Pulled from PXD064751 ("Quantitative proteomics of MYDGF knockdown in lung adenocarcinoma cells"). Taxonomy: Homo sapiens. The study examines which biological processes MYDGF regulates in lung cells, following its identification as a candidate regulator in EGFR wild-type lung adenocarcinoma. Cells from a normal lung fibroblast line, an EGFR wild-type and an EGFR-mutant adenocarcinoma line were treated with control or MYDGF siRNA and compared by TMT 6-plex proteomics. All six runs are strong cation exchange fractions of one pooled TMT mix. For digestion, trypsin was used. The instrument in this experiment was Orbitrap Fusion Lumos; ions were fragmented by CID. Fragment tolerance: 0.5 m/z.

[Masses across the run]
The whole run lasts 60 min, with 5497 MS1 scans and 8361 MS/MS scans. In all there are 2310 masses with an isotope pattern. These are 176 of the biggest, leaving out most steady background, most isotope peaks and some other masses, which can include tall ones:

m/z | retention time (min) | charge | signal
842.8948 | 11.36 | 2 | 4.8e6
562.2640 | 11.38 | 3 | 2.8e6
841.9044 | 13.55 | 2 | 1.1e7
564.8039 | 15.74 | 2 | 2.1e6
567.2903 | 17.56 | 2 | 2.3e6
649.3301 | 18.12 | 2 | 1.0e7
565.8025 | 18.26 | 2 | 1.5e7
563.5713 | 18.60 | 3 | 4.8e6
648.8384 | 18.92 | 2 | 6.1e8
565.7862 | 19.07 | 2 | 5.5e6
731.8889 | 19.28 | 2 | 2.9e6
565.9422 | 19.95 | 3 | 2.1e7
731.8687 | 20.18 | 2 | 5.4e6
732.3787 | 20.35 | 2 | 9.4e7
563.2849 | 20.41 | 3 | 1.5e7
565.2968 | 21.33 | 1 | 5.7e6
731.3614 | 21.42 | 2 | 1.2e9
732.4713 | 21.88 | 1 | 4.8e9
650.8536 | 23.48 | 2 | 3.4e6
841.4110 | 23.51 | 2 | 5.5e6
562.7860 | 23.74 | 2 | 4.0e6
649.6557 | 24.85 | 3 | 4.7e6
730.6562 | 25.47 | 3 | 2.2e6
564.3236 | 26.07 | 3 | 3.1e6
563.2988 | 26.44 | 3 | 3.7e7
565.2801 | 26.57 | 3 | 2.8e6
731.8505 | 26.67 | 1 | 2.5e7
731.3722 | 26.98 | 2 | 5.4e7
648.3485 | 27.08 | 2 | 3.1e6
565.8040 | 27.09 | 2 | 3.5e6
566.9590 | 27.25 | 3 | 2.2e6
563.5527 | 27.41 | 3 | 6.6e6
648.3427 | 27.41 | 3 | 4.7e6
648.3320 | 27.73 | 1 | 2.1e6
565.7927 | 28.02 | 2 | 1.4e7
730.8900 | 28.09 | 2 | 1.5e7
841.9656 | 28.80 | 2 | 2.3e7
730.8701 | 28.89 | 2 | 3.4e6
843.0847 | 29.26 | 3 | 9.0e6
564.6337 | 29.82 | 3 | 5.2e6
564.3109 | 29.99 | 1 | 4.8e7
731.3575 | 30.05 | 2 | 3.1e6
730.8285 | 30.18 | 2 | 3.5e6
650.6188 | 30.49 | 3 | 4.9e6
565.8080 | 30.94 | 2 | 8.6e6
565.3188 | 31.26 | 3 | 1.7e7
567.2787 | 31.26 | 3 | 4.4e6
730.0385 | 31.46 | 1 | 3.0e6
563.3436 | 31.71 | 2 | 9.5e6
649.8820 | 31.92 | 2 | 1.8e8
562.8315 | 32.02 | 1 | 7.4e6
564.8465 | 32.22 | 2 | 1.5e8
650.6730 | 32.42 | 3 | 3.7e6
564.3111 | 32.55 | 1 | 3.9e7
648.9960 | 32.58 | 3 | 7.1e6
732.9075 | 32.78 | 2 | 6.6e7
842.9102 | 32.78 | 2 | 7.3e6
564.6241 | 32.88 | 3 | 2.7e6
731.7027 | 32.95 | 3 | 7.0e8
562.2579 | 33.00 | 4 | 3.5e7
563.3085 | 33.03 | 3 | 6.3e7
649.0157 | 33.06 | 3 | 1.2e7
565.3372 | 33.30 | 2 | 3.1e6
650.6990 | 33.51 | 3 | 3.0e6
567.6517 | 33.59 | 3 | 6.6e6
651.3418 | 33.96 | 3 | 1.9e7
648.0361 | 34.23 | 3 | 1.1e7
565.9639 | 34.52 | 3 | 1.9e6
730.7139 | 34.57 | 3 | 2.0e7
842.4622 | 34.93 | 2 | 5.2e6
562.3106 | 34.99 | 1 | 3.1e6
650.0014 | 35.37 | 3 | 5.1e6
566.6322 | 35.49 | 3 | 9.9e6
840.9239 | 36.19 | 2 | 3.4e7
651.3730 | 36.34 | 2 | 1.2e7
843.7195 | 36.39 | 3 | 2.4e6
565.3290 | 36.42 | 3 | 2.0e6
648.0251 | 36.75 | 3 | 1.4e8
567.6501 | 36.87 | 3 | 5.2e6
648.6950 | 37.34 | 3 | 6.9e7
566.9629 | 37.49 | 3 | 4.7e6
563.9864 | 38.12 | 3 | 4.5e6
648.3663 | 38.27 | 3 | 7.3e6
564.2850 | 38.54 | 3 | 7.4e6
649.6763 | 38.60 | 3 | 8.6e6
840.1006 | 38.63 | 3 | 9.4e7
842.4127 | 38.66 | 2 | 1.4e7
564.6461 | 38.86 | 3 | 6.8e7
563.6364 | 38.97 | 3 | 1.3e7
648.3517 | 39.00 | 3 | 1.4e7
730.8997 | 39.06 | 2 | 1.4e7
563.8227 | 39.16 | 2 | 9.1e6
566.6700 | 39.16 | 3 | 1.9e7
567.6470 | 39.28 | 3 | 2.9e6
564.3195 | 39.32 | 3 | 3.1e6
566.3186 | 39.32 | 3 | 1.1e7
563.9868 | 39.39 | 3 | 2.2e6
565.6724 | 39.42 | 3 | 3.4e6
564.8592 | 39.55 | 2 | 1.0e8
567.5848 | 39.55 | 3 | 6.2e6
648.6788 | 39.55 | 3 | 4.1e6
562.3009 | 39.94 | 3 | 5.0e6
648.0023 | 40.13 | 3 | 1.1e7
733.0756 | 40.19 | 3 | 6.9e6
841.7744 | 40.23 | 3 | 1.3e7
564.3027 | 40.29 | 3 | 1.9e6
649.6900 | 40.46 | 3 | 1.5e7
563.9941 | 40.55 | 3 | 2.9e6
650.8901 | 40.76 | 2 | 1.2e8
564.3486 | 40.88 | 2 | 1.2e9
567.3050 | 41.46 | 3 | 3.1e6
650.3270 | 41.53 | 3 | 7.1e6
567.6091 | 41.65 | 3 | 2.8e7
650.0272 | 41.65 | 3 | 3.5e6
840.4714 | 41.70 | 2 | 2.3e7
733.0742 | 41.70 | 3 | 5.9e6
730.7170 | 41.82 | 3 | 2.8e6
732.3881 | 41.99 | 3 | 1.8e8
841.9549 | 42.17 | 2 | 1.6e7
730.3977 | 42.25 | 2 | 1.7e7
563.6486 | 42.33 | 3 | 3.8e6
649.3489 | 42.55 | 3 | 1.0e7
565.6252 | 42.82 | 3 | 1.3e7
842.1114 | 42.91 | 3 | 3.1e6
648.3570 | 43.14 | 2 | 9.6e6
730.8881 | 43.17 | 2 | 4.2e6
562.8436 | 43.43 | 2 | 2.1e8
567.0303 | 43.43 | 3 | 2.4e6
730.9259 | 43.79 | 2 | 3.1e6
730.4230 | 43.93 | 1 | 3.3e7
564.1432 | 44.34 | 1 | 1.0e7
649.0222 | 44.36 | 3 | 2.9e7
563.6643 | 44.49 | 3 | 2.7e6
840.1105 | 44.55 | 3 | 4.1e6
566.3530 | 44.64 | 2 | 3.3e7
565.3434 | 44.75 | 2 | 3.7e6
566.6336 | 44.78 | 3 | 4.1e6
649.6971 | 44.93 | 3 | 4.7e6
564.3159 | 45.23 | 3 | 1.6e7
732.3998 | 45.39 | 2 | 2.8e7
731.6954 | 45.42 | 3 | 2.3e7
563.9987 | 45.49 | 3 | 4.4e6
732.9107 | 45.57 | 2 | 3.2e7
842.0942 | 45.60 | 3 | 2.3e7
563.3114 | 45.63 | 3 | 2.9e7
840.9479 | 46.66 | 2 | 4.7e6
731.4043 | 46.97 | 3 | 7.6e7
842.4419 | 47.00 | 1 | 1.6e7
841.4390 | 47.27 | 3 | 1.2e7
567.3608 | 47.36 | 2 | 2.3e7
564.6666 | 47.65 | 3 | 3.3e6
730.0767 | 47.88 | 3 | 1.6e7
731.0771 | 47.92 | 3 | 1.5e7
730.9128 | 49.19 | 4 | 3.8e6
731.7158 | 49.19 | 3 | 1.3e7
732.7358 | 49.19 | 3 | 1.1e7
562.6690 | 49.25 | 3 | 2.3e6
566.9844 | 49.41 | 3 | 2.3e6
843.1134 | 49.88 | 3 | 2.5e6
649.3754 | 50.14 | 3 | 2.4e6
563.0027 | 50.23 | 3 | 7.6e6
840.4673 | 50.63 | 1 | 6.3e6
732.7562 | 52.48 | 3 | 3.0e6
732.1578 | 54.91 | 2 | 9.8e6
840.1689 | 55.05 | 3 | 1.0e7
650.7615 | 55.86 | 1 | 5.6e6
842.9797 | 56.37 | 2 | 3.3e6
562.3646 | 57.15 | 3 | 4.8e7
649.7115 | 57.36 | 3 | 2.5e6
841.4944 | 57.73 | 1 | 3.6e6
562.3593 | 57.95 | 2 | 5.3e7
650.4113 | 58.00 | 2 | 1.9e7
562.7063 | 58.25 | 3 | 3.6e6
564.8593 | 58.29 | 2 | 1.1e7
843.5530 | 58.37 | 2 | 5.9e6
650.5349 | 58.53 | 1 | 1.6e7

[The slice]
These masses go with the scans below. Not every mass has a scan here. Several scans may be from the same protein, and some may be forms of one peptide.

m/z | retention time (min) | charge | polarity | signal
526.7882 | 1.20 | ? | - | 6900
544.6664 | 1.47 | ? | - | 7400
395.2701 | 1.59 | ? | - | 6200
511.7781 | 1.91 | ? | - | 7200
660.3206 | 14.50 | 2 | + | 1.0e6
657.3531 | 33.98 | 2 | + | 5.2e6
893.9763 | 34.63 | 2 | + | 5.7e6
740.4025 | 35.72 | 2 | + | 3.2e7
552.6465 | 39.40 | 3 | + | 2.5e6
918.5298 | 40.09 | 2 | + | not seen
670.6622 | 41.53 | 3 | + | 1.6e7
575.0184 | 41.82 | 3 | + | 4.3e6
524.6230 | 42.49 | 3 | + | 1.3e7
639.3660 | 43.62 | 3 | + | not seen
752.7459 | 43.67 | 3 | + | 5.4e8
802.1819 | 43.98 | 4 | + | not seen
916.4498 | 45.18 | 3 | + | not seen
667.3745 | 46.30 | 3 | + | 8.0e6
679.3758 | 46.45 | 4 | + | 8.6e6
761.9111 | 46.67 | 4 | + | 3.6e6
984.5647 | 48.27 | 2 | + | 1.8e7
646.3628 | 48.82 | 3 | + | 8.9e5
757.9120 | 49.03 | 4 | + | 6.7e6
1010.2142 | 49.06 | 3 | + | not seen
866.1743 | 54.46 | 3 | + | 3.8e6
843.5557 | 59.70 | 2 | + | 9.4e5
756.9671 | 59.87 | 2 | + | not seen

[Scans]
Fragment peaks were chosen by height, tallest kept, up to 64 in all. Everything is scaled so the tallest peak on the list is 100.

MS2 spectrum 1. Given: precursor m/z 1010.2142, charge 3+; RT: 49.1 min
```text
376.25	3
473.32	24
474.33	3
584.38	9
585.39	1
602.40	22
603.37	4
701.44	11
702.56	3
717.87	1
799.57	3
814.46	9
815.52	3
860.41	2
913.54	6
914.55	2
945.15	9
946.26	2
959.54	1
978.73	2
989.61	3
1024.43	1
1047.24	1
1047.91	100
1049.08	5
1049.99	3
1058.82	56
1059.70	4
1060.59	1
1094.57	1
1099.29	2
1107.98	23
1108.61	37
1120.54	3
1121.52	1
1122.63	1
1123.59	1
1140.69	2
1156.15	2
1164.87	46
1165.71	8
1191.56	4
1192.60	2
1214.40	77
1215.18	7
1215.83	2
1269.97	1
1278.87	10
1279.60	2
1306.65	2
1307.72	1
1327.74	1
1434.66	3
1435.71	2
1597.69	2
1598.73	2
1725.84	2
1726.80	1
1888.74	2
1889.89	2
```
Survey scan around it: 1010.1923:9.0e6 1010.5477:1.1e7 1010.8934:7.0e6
Proposed sequence: (+229.16)-LEQLFEMADQYQYQVVLVEPK(+229.16), probability 99%
From: 2',3'-cyclic-nucleotide 3'-phosphodiesterase (CNP, P09543)
Ion assignments: y1 (376.25), y2 (473.32), y2 isotope (474.33), y3-H2O (584.38), y3-H2O isotope (585.39), y3 (602.40), y3 isotope (603.37), y4 (701.44), y4 isotope (702.56), b11++ (799.57), y5 (814.46), y5 isotope (815.52), b5 (860.41), y6 (913.54), y6 isotope (914.55), b13++ (945.15), b6 (989.61), b15++ (1058.82), b16++ (1107.98), b7 (1120.54), b7 isotope (1121.52), y8 (1140.69), b17++ (1164.87), b8 (1191.56), b8 isotope (1192.60), b18++ (1214.40), b19++ (1278.87), y19++ (1279.60), b9 (1306.65), b9 isotope (1307.72), b10 (1434.66), b10 isotope (1435.71), b11 (1597.69), b11 isotope (1598.73), b12 (1725.84), b12 isotope (1726.80)

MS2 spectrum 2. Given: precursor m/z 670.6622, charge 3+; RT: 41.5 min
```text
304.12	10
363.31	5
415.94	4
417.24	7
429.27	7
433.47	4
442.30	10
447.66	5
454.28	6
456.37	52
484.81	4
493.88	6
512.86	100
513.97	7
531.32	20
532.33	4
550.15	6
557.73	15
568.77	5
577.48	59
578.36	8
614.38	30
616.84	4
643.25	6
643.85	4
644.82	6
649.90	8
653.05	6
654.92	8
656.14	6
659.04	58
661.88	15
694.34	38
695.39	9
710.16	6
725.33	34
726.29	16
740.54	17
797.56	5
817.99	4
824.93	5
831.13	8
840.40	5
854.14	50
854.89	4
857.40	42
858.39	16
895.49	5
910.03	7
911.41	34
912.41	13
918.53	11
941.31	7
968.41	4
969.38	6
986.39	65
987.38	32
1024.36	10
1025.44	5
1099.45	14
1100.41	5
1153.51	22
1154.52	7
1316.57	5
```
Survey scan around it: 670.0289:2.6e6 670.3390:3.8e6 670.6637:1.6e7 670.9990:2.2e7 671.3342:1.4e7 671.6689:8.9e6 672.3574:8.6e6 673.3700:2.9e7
Proposed sequence: (+229.16)-YANM(+15.99)WLEYYNLER, probability 99%
From: Spliceosome associated factor 3, U4/U6 recycling protein (SART3, Q15020)
Ion assignments: y2 (304.12), y3 (417.24), y6++ (429.27), b5++ (456.37), y7++ (493.88), b6++ (512.86), y4 (531.32), y4 isotope (532.33), b7++ (577.48), y9++ (643.25), b8-H2O++ (649.90), b8++ (659.04), y5 (694.34), y5 isotope (695.39), b4 (725.33), b4 isotope (726.29), b9++ (740.54), b10++ (797.56), y6-NH3 (840.40), b11++ (854.14), y6 (857.40), y6 isotope (858.39), b5 (911.41), b5 isotope (912.41), b12++ (918.53), y7-H2O (968.41), y7-NH3 (969.38), y7 (986.39), y7 isotope (987.38), b6 (1024.36), b6 isotope (1025.44), y8 (1099.45), y8 isotope (1100.41), b7 (1153.51), b7 isotope (1154.52), b8 (1316.57)

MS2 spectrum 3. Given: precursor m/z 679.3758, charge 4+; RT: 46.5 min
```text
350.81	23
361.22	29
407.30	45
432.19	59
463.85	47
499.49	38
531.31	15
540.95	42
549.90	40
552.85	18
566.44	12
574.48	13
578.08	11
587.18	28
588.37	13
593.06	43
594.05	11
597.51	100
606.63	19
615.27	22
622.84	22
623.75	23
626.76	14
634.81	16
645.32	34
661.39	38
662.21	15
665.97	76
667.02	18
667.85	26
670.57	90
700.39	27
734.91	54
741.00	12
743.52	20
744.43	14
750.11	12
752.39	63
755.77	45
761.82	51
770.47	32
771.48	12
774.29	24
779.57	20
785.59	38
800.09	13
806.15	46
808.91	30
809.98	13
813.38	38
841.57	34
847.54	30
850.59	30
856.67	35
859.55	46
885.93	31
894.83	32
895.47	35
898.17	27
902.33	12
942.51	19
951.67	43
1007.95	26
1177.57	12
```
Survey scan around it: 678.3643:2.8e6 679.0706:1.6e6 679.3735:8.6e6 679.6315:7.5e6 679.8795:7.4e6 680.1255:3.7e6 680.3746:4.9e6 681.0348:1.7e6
Proposed sequence: (+229.16)-TQQLLLATLQEAATTQENVAWR, probability 99%
From: Ubiquinol-cytochrome-c reductase complex assembly factor 3 (UQCC3, Q6UW78)
Ion assignments: y2 (361.22), y3 (432.19), y4 (531.31), y9++ (552.85), b3 (587.18), b3 isotope (588.37), y11++ (623.75), y5 (645.32), b4 (700.39), b11++ (734.91), y13-H2O++ (743.52), y13++ (752.39), b12++ (770.47), y6 (774.29), b13++ (806.15), y14++ (808.91), b5 (813.38), y15-H2O++ (850.59), b14++ (856.67), y15++ (859.55), y16++ (894.83), b15-H2O++ (898.17), y7 (902.33), y17++ (951.67), y18++ (1007.95), b20++ (1177.57)

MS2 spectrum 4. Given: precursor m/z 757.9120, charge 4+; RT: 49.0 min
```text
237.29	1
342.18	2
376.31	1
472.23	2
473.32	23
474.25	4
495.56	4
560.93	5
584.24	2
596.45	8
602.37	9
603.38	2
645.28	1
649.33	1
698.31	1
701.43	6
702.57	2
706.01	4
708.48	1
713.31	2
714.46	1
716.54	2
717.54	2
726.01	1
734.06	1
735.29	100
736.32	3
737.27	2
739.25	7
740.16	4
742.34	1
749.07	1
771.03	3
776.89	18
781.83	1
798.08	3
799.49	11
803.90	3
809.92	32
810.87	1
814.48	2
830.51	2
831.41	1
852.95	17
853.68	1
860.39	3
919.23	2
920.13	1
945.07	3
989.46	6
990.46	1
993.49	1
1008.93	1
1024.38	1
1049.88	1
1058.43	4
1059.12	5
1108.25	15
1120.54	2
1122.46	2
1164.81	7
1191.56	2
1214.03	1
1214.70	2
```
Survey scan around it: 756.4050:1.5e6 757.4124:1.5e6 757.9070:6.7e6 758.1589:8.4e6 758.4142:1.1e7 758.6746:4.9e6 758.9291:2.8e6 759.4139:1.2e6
The same neutral mass as scan 1, in a different charge state and at about the same time. Recurring here: scan 1's b13++, b15++, b16++, b17++, y2, y3, y4 and y5.
Proposed sequence: (+229.16)-LEQLFEMADQYQYQVVLVEPK(+229.16), probability 99%
From: 2',3'-cyclic-nucleotide 3'-phosphodiesterase (CNP, P09543)
Ion assignments: y2 (473.32), y2 isotope (474.25), b8++ (596.45), y3 (602.37), y3 isotope (603.38), y4 (701.43), y4 isotope (702.57), y11++ (798.08), b11++ (799.49), y5 (814.48), y12-H2O++ (852.95), b5 (860.39), b13++ (945.07), b6 (989.46), b6 isotope (990.46), b15++ (1058.43), b16++ (1108.25), b17++ (1164.81)

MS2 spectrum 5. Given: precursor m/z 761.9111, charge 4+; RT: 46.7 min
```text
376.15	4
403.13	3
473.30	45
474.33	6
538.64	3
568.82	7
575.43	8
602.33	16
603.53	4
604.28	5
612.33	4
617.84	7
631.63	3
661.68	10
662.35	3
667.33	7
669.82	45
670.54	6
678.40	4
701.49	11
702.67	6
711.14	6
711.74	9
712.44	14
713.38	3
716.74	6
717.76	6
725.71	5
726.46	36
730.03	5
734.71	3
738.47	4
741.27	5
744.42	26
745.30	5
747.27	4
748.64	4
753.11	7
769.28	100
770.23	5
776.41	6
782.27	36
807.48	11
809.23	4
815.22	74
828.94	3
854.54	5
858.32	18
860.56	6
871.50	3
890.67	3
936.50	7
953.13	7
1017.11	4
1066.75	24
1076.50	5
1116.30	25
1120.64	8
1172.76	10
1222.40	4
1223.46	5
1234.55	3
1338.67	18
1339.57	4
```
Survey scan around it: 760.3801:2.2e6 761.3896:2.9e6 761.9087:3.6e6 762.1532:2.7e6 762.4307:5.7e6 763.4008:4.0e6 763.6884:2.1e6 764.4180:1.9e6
Against scan 1, this peptide measures about 15.99 Da heavier. The peaks in common include that scan's b5, y1, y2, y3 and y4. Shifted by that mass, divided by the ion's charge: that scan's b11++ to 807.48, b13++ to 953.13, b15++ to 1066.75, b16++ to 1116.30, b17++ to 1172.76.
Proposed sequence: (+229.16)-LEQLFEM(+15.99)ADQYQYQVVLVEPK(+229.16), probability 90%
From: 2',3'-cyclic-nucleotide 3'-phosphodiesterase (CNP, P09543)
Ion assignments: y1 (376.15), y2 (473.30), y2 isotope (474.33), y3 (602.33), y3 isotope (603.53), y4 (701.49), y4 isotope (702.67), b11++ (807.48), b5 (860.56), b12++ (871.50), b13++ (953.13), b14++ (1017.11), b15++ (1066.75), b16++ (1116.30), b17++ (1172.76)

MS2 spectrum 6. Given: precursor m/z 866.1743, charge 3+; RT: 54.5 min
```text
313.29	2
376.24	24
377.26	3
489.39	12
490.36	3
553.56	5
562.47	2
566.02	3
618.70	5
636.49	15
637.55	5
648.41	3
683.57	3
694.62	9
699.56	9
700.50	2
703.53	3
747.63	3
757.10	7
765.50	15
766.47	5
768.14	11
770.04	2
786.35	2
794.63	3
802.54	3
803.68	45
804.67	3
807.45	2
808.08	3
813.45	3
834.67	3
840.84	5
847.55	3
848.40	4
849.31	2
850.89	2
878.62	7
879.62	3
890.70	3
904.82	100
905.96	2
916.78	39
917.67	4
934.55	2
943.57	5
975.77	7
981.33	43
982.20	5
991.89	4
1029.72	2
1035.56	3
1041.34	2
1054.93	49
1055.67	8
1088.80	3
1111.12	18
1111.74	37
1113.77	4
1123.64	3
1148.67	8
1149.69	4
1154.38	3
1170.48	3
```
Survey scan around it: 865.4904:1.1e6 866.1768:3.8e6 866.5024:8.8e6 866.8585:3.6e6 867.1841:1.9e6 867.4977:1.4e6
Proposed sequence: (+229.16)-GVYVQASTLGSLEALLEFLK(+229.16), probability 99%
From: Eukaryotic translation initiation factor 5B (EIF5B, O60841)
Ion assignments: y1 (376.24), y1 isotope (377.26), y2 (489.39), y2 isotope (490.36), y3 (636.49), y3 isotope (637.55), b4 (648.41), b12-H2O++ (694.62), y4 (765.50), y4 isotope (766.47), b13++ (768.14), b14++ (803.68), b6 (847.55), y5 (878.62), y5 isotope (879.62), b16++ (916.78), b7 (934.55), b17++ (981.33), b8 (1035.56), b18++ (1054.93), b19++ (1111.12), b9 (1148.67), b9 isotope (1149.69)

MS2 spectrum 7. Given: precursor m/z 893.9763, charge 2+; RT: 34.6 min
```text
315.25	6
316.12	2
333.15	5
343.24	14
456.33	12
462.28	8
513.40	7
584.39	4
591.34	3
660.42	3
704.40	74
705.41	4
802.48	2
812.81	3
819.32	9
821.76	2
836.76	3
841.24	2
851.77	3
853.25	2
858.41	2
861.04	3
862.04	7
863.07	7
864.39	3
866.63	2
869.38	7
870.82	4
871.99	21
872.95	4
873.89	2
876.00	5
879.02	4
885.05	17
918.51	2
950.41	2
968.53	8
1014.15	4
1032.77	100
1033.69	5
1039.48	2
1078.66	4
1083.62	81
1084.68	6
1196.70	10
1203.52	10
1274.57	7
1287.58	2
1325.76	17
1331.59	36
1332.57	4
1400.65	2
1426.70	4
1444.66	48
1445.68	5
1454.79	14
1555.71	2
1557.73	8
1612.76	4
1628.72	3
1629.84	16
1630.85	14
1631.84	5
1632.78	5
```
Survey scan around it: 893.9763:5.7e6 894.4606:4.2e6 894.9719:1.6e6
Proposed sequence: (+229.16)-ILGAD(-18.01)TSVDLEETGR, probability 40%; or (+229.16)-ILGADT(-18.01)SVDLEETGR, probability 25%; or (+229.16)-ILGADTS(-18.01)VDLEETGR, probability 25%
The peaks do not settle the modification site.
From: ATP synthase F(1) complex subunit alpha, mitochondrial (ATP5F1A, P25705)
Ion assignments for the leading candidate: y3 (333.15), b1 (343.24), b2 (456.33), y4 (462.28), b3 (513.40), b4 (584.39), y5 (591.34), y6 (704.40), y6 isotope (705.41), y7 (819.32), b7 (869.38), prec-H2O++ (885.05), y8 (918.51), b8 (968.53), b9 (1083.62), b9 isotope (1084.68), b10 (1196.70), y11 (1203.52), y12 (1274.57), b11 (1325.76), y13 (1331.59), y13 isotope (1332.57), y14-H2O (1426.70), y14 (1444.66), y14 isotope (1445.68), b12 (1454.79), b13 (1555.71), b14 (1612.76)

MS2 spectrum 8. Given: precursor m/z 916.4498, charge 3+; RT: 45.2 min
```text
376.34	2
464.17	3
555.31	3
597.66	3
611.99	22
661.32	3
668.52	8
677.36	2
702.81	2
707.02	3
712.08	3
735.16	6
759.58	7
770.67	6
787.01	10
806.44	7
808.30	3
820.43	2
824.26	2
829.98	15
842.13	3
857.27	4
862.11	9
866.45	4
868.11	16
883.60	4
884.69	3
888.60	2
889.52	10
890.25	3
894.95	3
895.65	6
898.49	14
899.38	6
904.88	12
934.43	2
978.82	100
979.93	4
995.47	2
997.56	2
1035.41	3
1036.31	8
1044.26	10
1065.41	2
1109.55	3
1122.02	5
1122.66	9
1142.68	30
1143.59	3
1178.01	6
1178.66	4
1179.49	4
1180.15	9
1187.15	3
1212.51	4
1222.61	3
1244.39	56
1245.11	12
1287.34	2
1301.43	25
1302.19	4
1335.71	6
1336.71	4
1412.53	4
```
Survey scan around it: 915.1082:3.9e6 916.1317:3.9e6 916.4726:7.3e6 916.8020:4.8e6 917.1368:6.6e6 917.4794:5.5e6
Proposed sequence: (+229.16)-GYVFGLENLISIM(+15.99)EQM(+15.99)RDENQ, probability 99%
From: Inositol hexakisphosphate kinase 1 (IP6K1, Q92551)
Ion assignments: b9++ (611.99), y5 (661.32), y11++ (707.02), b11++ (712.08), y6 (808.30), b13++ (842.13), b6 (866.45), y14-H2O++ (868.11), b7 (995.47), b16++ (1044.26), y8 (1065.41), b8 (1109.55), y9 (1212.51), b19++ (1244.39), b20++ (1301.43), b10 (1335.71), b10 isotope (1336.71), y11 (1412.53)

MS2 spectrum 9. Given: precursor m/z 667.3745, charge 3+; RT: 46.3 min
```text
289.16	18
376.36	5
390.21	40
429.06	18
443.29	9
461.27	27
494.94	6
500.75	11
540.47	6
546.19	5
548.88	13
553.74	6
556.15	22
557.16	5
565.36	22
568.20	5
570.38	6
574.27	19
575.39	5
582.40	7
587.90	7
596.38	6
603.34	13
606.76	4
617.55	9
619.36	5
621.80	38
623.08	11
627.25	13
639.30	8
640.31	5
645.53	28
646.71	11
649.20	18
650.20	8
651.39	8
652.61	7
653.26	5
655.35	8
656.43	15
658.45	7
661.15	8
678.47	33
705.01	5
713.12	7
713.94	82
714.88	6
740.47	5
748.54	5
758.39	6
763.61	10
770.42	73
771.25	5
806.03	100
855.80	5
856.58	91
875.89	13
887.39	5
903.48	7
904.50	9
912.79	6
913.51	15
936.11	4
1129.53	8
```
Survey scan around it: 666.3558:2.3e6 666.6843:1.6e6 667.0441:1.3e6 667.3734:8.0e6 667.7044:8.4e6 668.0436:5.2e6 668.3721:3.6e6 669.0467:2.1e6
Proposed sequence: (+229.16)-W(+31.99)VGGPEIELIAIATGGR, probability 60%
From: T-complex protein 1 subunit epsilon (CCT5, P48643), if the peptide is right
Ion assignments: y3 (289.16), y4 (390.21), y5-H2O (443.29), y5 (461.27), y10++ (500.75), b8++ (565.36), y6 (574.27), y6 isotope (575.39), b9++ or y12++ (621.80), b10++ (678.47), b11-H2O++ (705.01), b11++ (713.94), b12++ (770.42), b13++ (806.03), b14++ (856.58), b15-H2O++ (875.89), b6 (887.39), b16-H2O++ (904.50), b16++ (913.51), b8 (1129.53)

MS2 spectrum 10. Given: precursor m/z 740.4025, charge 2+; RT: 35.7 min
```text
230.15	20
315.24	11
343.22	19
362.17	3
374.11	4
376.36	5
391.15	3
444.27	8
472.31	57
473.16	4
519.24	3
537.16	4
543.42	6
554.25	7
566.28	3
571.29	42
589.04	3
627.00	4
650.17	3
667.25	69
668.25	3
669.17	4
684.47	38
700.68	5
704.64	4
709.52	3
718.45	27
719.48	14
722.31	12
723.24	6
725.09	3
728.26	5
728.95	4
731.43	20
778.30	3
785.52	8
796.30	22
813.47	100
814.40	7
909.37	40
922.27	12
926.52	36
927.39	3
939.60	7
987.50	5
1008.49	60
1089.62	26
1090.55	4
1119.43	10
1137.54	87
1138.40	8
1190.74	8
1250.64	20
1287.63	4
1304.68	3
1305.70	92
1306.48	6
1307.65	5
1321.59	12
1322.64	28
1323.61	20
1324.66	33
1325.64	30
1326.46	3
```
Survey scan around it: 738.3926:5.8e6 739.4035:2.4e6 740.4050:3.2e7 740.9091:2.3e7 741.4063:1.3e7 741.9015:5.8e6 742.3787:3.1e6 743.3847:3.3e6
Proposed sequence: (+229.16)-IEVIEIM(+31.99)TDR, probability 90%
From: Heterogeneous nuclear ribonucleoprotein A1 (HNRNPA1, P09651) (or a close relative)
Ion assignments: a1 (315.24), b1 (343.22), y3-NH3 (374.11), y3 (391.15), a2 (444.27), b2 (472.31), b2 isotope (473.16), y4-NH3 (537.16), a3 (543.42), y4 (554.25), b3 (571.29), y5-NH3 (650.17), y5 (667.25), y5 isotope (668.25), b4 (684.47), prec-H2O++ (731.43), y6-H2O (778.30), a5 (785.52), y6 (796.30), b5 (813.47), b5 isotope (814.40), y7 (909.37), b6 (926.52), b6 isotope (927.39), y8 (1008.49), b7 (1089.62), b7 isotope (1090.55), y9-H2O (1119.43), y9 (1137.54), y9 isotope (1138.40), b8 (1190.74), b9-H2O (1287.63), b9 (1305.70)

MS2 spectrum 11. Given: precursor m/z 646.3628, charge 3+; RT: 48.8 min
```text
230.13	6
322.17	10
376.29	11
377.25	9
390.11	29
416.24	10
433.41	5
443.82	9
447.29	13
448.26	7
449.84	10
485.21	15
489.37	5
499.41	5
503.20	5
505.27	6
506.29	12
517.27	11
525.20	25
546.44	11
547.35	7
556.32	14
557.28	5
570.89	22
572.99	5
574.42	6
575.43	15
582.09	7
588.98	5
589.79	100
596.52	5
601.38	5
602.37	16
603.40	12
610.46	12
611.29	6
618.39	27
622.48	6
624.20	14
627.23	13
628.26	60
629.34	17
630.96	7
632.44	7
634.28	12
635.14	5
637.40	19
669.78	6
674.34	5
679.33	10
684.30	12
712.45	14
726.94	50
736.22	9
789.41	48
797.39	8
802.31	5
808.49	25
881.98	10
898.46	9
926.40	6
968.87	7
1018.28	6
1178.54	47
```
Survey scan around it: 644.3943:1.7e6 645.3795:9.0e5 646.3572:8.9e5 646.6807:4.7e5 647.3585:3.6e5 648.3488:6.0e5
Proposed sequence: (+229.16)-QLAGDIALELQAYFR, probability 90%
From: Mitochondrial dynamics protein MID49 (MIEF2, Q96C03)
Ion assignments: y2 (322.17), b7++ (449.84), y3 (485.21), b8++ (506.29), b3-NH3 (525.20), y4 (556.32), y4 isotope (557.28), b9++ (570.89), b10-H2O++ (618.39), b10++ (627.23), y11++ (669.78), y5 (684.30), b12++ (726.94), y6 (797.39), b13++ (808.49), b14++ (881.98), b7 (898.46), y7 (926.40)

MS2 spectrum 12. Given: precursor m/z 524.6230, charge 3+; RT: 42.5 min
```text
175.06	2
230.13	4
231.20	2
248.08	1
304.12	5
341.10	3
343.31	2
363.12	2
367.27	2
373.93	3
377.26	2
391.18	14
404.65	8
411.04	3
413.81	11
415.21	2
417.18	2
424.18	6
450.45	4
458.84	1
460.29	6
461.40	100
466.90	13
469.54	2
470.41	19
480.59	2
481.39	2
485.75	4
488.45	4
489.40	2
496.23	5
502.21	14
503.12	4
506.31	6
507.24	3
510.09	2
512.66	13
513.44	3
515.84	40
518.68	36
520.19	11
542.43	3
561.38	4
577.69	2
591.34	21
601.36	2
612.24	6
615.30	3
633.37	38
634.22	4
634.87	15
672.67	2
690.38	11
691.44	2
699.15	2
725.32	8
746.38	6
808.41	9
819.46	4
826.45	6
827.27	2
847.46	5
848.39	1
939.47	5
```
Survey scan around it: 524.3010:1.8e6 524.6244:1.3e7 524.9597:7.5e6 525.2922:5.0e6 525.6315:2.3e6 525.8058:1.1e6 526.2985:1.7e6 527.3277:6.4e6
Proposed sequence: (+229.16)-E(-18.01)GDVLTLLESER, probability 50%; or (+229.16)-EGD(-18.01)VLTLLESER, probability 35%
The peaks do not settle the modification site.
From: Small ribosomal subunit protein eS28 (RPS28, P62857)
Ion assignments for the leading candidate: y1 (175.06), y2 (304.12), b1 (341.10), y6++ (373.93), y3 (391.18), b6++ (413.81), y7++ (424.18), b7-H2O++ (461.40), b7++ (470.41), y4-H2O (502.21), y4-H2O isotope (503.12), prec-H2O+++ (518.68), y4 (520.19), b9++ (591.34), b4 (612.24), y5-H2O (615.30), y5 (633.37), y5 isotope (634.22), b10++ (634.87), b11-H2O++ (690.38), b5 (725.32), y6 (746.38), b6-H2O (808.41), b6 (826.45), b6 isotope (827.27), y7 (847.46), y7 isotope (848.39), b7 (939.47)

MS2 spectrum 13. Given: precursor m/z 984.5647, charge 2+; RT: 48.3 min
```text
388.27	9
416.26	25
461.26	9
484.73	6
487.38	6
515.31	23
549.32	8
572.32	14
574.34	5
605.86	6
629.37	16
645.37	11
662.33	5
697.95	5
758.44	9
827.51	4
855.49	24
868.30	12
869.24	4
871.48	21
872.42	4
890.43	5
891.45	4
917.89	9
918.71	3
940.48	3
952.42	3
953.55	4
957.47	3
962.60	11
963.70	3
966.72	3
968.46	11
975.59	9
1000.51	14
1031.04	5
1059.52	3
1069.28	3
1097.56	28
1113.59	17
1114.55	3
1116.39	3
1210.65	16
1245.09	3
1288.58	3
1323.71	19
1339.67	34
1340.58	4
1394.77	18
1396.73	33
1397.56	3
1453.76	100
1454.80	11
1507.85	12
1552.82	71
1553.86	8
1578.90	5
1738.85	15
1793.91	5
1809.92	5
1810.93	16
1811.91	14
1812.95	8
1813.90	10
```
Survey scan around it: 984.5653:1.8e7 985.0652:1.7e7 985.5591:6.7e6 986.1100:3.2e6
Proposed sequence: (+229.16)-WVGGPEIELIAIATGGR, probability 99%
From: T-complex protein 1 subunit epsilon (CCT5, P48643)
Ion assignments: a1 (388.27), b1 (416.26), y5 (461.26), a2 (487.38), b2 (515.31), b3 (572.32), y6 (574.34), b4 (629.37), y7 (645.37), y8 (758.44), a6 (827.51), b6 (855.49), y9 (871.48), y9 isotope (872.42), a7 (940.48), b7 (968.46), prec-H2O++ (975.59), y10 (1000.51), b8 (1097.56), y11 (1113.59), y11 isotope (1114.55), b9 (1210.65), b10 (1323.71), y13 (1339.67), y13 isotope (1340.58), b11 (1394.77), y14 (1396.73), y14 isotope (1397.56), y15 (1453.76), y15 isotope (1454.80), b12 (1507.85), y16 (1552.82), y16 isotope (1553.86), b13 (1578.90), b16 (1793.91)

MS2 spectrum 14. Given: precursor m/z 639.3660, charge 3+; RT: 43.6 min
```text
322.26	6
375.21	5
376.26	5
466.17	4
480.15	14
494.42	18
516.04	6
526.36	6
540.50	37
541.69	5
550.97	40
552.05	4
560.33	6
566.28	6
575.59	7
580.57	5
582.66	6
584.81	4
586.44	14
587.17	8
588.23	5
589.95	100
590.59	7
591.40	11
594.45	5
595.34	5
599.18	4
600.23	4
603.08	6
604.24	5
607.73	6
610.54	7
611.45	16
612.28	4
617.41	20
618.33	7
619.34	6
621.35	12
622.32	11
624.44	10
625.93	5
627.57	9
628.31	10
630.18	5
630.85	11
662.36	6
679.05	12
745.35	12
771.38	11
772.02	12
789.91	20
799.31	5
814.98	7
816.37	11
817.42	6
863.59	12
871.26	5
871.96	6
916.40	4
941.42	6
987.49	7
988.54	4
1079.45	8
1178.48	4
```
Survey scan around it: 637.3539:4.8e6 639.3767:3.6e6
Proposed sequence: (+229.16)-TALFPDLLAQGNASLR, probability 90%
From: CD276 antigen (CD276, Q5ZPR3)
Ion assignments: y3 (375.21), b7++ (494.42), b8++ (550.97), y5 (560.33), b9++ (586.44), y6 (617.41), y6 isotope (618.33), y12++ (628.31), b4 (662.36), b11++ (679.05), y7 (745.35), b13++ (771.38), b14++ (814.98), y8 (816.37), y8 isotope (817.42), b7 (987.49), b7 isotope (988.54)

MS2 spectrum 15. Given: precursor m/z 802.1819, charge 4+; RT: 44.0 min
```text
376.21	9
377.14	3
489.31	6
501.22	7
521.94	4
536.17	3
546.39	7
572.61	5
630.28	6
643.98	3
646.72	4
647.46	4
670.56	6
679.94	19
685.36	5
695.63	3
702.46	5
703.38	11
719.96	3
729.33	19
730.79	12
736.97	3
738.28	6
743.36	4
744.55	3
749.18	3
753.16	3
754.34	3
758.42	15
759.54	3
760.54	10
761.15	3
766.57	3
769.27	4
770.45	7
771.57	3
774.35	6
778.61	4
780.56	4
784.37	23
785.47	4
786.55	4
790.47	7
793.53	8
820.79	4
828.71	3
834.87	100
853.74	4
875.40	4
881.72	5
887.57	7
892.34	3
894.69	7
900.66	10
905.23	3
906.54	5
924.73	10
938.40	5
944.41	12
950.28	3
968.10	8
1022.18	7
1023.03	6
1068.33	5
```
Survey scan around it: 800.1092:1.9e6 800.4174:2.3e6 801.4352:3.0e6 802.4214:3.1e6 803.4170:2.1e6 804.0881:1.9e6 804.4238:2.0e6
Proposed sequence: (+229.16)-ASDVLLDVTQSPGDGSGLM(+15.99)LEEVTGLK(+229.16), probability 90%
From: ATPase family gene 2 protein homolog A (AFG2A, Q8NB90)
Ion assignments: y1 (376.21), y1 isotope (377.14), y2 (489.31), y3 (546.39), y4 (647.46), b11++ (679.94), y5-NH3 (729.33), y16++ (924.73), y17++ (968.10)

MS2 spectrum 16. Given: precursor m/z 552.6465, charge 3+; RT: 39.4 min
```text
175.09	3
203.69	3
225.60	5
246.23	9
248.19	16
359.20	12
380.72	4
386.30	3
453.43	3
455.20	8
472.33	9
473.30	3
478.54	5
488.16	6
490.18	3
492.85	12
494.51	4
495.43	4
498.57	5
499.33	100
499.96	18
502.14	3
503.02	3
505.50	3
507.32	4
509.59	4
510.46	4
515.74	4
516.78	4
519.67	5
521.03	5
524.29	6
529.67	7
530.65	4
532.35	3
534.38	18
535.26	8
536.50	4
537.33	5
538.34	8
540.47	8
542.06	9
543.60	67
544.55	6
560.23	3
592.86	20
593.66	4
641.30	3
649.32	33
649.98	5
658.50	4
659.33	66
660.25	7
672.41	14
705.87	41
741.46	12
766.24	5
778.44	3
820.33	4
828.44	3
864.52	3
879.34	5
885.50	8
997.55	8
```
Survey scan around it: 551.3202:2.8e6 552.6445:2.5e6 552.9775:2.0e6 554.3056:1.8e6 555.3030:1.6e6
Proposed sequence: (+229.16)-NESVPEVEALLAR, probability 99%
From: Protein diaphanous homolog 3 (DIAPH3, Q9NSV4)
Ion assignments: y1 (175.09), y2 (246.23), y3 (359.20), y7++ (386.30), y4 (472.33), b7++ (492.85), y9++ (499.33), a3 (532.35), y5 (543.60), y5 isotope (544.55), b3 (560.23), b10++ (649.32), b4 (659.33), b4 isotope (660.25), y6 (672.41), b11++ (705.87), b12++ (741.46), b6 (885.50), y9 (997.55)

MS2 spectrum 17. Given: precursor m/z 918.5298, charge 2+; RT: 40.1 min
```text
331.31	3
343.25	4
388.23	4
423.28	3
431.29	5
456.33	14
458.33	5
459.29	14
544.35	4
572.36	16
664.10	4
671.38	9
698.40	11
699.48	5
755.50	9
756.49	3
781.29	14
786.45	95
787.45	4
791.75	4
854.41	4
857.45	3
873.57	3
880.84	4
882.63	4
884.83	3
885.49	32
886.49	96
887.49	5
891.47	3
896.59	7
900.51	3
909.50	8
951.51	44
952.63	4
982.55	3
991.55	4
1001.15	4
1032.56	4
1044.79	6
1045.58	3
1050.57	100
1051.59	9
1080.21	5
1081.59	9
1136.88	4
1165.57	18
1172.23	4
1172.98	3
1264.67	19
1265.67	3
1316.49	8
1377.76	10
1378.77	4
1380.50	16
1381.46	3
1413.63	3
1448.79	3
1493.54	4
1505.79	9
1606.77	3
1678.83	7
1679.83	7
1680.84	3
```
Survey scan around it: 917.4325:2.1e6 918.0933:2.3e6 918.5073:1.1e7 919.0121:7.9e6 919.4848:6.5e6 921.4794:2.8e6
Proposed sequence: (+229.16)-TGAIVDVPVGE(-18.01)ELLGR, probability 45%; or (+229.16)-TGAIVDVPVGEE(-18.01)LLGR, probability 45%
The peaks do not settle the modification site.
From: ATP synthase F(1) complex subunit alpha, mitochondrial (ATP5F1A, P25705)
Ion assignments for the leading candidate: b1 (331.31), b2 (388.23), a3 (431.29), y4 (458.33), b3 (459.29), a4 (544.35), b4 (572.36), b5 (671.38), y6 (698.40), y6 isotope (699.48), y7 (755.50), y7 isotope (756.49), b6 (786.45), b6 isotope (787.45), y8 (854.41), a7 (857.45), b7 (885.49), prec-H2O++ (909.50), y9 (951.51), y9 isotope (952.63), b8 (982.55), y10-H2O (1032.56), y10 (1050.57), y10 isotope (1051.59), b9 (1081.59), y11 (1165.57), y12 (1264.67), y12 isotope (1265.67), y13 (1377.76), b12 (1378.77), y14 (1448.79), y15 (1505.79)

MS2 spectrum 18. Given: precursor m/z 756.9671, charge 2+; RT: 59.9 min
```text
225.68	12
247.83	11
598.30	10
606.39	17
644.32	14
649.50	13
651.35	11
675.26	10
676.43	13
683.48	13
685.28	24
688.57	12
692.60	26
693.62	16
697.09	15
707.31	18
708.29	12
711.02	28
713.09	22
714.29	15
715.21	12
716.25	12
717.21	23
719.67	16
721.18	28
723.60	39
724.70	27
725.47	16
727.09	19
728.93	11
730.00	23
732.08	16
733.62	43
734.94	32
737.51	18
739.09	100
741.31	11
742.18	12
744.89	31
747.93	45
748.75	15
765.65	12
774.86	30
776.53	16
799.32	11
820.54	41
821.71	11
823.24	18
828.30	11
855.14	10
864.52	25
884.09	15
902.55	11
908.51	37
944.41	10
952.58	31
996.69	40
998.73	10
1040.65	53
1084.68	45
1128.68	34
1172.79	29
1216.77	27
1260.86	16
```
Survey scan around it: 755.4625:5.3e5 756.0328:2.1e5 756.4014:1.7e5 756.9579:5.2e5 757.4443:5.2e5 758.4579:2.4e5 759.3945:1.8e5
Proposed sequence: no reliable match

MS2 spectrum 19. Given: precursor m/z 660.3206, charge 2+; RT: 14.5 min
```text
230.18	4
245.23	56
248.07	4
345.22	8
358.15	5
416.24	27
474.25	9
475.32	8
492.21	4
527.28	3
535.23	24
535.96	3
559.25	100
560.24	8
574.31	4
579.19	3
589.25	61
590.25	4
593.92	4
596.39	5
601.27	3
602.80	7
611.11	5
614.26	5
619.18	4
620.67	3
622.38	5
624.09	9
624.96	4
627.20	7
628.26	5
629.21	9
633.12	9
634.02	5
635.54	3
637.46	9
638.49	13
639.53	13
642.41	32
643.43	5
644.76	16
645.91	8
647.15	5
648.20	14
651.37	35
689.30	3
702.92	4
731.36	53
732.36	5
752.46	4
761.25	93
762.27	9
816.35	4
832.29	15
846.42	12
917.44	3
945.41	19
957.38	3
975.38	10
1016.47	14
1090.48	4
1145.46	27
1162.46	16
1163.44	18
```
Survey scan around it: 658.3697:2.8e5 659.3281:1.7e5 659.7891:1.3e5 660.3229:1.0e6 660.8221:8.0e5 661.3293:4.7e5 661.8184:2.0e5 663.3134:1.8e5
Proposed sequence: (+229.16)-DEDGDALAER, probability 99%
From: Uncharacterized protein FAM241A (FAM241A, Q8N8J7)
Ion assignments: b1 (345.22), y3-NH3 (358.15), b2 (474.25), y5 (559.25), y5 isotope (560.24), b3 (589.25), b3 isotope (590.25), b4-NH3 (629.21), prec-H2O++ (651.37), y7 (731.36), y7 isotope (732.36), b5 (761.25), b5 isotope (762.27), b6 (832.29), y8 (846.42), a7 (917.44), b7 (945.41), y9-H2O (957.38), y9 (975.38), b8 (1016.47), b9 (1145.46)

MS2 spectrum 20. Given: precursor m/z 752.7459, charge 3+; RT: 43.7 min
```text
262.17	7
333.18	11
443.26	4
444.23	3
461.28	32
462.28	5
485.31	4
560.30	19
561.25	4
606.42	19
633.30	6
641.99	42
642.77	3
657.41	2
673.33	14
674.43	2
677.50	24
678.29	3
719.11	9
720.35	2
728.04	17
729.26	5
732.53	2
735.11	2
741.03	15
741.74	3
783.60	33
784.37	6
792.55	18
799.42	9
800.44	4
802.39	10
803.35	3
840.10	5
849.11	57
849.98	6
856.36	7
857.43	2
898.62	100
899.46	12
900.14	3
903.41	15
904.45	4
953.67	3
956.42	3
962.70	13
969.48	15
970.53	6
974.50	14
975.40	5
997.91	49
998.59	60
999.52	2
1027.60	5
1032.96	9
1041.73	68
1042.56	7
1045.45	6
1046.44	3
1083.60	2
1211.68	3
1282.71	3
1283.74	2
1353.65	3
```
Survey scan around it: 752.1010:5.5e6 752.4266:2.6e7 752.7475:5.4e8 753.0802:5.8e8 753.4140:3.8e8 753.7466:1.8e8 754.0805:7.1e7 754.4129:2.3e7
Proposed sequence: (+229.16)-LNEAAAGLNQAATELVQASR, probability 99%
From: Talin-1 (TLN1, Q9Y490)
Ion assignments: y2 (262.17), y3 (333.18), y4 (461.28), y4 isotope (462.28), y5 (560.30), y5 isotope (561.25), b10++ (606.42), b11++ (641.99), b4 (657.41), y6 (673.33), y6 isotope (674.43), b12++ (677.50), b13-H2O++ (719.11), b13++ (728.04), b14-H2O++ (783.60), b14++ (792.55), b6 (799.42), y7 (802.39), y7 isotope (803.35), b15-H2O++ (840.10), b15++ (849.11), b7 (856.36), b7 isotope (857.43), b16++ (898.62), y8 (903.41), y8 isotope (904.45), b17-H2O++ (953.67), y9-H2O (956.42), b17++ (962.70), b8 (969.48), b8 isotope (970.53), y9 (974.50), y9 isotope (975.40), b18++ (997.91), b19-H2O++ or b19-NH3++ (1032.96), b19++ (1041.73), y10 (1045.45), y10 isotope (1046.44), b9 (1083.60), b10 (1211.68), b11 (1282.71), b11 isotope (1283.74), b12 (1353.65)

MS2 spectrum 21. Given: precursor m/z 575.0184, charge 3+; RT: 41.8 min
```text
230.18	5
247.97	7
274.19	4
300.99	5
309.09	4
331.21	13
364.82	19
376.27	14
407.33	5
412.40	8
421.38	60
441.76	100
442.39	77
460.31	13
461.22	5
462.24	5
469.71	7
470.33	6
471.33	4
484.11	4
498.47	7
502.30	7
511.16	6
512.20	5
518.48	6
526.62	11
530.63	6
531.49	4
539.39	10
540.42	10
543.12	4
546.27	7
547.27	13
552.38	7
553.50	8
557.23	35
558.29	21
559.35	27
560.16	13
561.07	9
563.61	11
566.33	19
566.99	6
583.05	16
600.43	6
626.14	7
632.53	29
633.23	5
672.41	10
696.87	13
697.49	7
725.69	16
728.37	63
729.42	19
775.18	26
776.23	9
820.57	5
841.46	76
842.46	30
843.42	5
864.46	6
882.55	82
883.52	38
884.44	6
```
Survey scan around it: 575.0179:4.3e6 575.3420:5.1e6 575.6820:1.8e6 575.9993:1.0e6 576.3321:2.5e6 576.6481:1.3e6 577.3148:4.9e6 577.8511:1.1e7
Proposed sequence: (+229.16)-AVAEQIPLLVQ(+0.98)GVR, probability 99%
From: Talin-1 (TLN1, Q9Y490)
Ion assignments: y2 (274.19), y3 (331.21), b5++ (364.82), b6++ (421.38), y8++ (441.76), y4 (460.31), y4 isotope (461.22), y9++ (498.47), b8++ (526.62), y5 (559.35), b9++ (583.05), b4 (600.43), b10++ (632.53), y6 (672.41), b11++ (696.87), b12++ (725.69), b5 (728.37), b5 isotope (729.42), b13++ (775.18), b6 (841.46), b6 isotope (842.46), y8 (882.55), y8 isotope (883.52)

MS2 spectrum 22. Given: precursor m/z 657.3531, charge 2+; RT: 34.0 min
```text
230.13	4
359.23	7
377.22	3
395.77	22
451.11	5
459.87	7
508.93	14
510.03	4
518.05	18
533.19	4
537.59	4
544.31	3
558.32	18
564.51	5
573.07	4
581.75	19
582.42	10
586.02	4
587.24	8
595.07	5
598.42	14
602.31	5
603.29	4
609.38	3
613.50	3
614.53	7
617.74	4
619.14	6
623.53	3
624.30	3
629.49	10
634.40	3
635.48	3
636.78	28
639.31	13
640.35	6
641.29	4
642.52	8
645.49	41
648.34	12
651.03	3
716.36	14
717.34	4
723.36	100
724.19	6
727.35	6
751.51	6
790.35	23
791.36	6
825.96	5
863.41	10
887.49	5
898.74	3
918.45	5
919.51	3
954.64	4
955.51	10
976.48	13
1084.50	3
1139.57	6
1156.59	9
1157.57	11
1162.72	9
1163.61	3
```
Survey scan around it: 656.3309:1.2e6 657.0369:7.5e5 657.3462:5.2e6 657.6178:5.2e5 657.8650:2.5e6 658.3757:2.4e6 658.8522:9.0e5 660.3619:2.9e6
Proposed sequence: (+229.16)-EVEEFLYR, probability 99%
From: Mesoderm induction early response protein 2 (MIER2, Q8N344)
Ion assignments: b1 (359.23), b3 (587.24), y4 (598.42), prec-H2O++ (648.34), b4 (716.36), b4 isotope (717.34), y5 (727.35), b5 (863.41), y7 (955.51), b6 (976.48), b7 (1139.57)

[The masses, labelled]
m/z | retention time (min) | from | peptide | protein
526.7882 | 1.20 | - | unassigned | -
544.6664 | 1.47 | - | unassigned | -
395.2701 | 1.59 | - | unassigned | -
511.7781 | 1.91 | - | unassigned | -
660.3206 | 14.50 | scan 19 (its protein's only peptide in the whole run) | (+229.16)-DEDGDALAER | FAM241A (rests on one peptide)
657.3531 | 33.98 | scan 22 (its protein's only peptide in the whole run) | (+229.16)-EVEEFLYR | MIER2 (rests on one peptide)
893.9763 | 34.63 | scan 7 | (+229.16)-ILGAD(-18.01)TSVDLEETGR (site uncertain) | ATP5F1A
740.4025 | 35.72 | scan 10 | (+229.16)-IEVIEIM(+31.99)TDR | HNRNPA1 (or a close relative)
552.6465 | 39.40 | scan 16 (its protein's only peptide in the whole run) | (+229.16)-NESVPEVEALLAR | DIAPH3 (rests on one peptide)
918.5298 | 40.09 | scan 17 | (+229.16)-TGAIVDVPVGE(-18.01)ELLGR (site uncertain) | ATP5F1A
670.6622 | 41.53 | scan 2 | (+229.16)-YANM(+15.99)WLEYYNLER | SART3
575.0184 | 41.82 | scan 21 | (+229.16)-AVAEQIPLLVQ(+0.98)GVR | TLN1
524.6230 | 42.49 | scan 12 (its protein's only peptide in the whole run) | (+229.16)-E(-18.01)GDVLTLLESER (site uncertain) | RPS28 (rests on one peptide)
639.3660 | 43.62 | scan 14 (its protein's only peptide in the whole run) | (+229.16)-TALFPDLLAQGNASLR | CD276 (rests on one peptide)
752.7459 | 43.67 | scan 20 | (+229.16)-LNEAAAGLNQAATELVQASR | TLN1
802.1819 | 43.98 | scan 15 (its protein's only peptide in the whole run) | (+229.16)-ASDVLLDVTQSPGDGSGLM(+15.99)LEEVTGLK(+229.16) | AFG2A (rests on one peptide)
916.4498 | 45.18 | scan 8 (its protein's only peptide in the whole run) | (+229.16)-GYVFGLENLISIM(+15.99)EQM(+15.99)RDENQ | IP6K1 (rests on one peptide)
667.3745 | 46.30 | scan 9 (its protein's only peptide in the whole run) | (+229.16)-W(+31.99)VGGPEIELIAIATGGR (uncertain) | CCT5, if the peptide is right (rests on one peptide)
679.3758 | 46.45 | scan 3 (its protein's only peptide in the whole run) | (+229.16)-TQQLLLATLQEAATTQENVAWR | UQCC3 (rests on one peptide)
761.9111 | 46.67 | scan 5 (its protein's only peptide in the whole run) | (+229.16)-LEQLFEM(+15.99)ADQYQYQVVLVEPK(+229.16) | CNP (rests on one peptide)
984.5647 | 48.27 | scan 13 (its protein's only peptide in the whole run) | (+229.16)-WVGGPEIELIAIATGGR | CCT5 (rests on one peptide)
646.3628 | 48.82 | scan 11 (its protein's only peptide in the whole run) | (+229.16)-QLAGDIALELQAYFR | MIEF2 (rests on one peptide)
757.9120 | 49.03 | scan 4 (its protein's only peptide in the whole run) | (+229.16)-LEQLFEMADQYQYQVVLVEPK(+229.16) | CNP (rests on one peptide)
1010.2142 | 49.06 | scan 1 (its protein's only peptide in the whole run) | (+229.16)-LEQLFEMADQYQYQVVLVEPK(+229.16) | CNP (rests on one peptide)
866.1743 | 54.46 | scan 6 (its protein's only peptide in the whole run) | (+229.16)-GVYVQASTLGSLEALLEFLK(+229.16) | EIF5B (rests on one peptide)
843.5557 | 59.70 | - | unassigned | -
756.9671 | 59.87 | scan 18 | unassigned | -

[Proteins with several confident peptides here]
- Scans 7 and 17: 2 peptides of ATP synthase F(1) complex subunit alpha, mitochondrial (ATP5F1A, P25705). These scans cover residues 59-73 and 134-149 of its 553 residues.
- Scans 20 and 21: 2 peptides of Talin-1 (TLN1, Q9Y490). These scans cover residues 958-971 and 1242-1261 of its 2541 residues.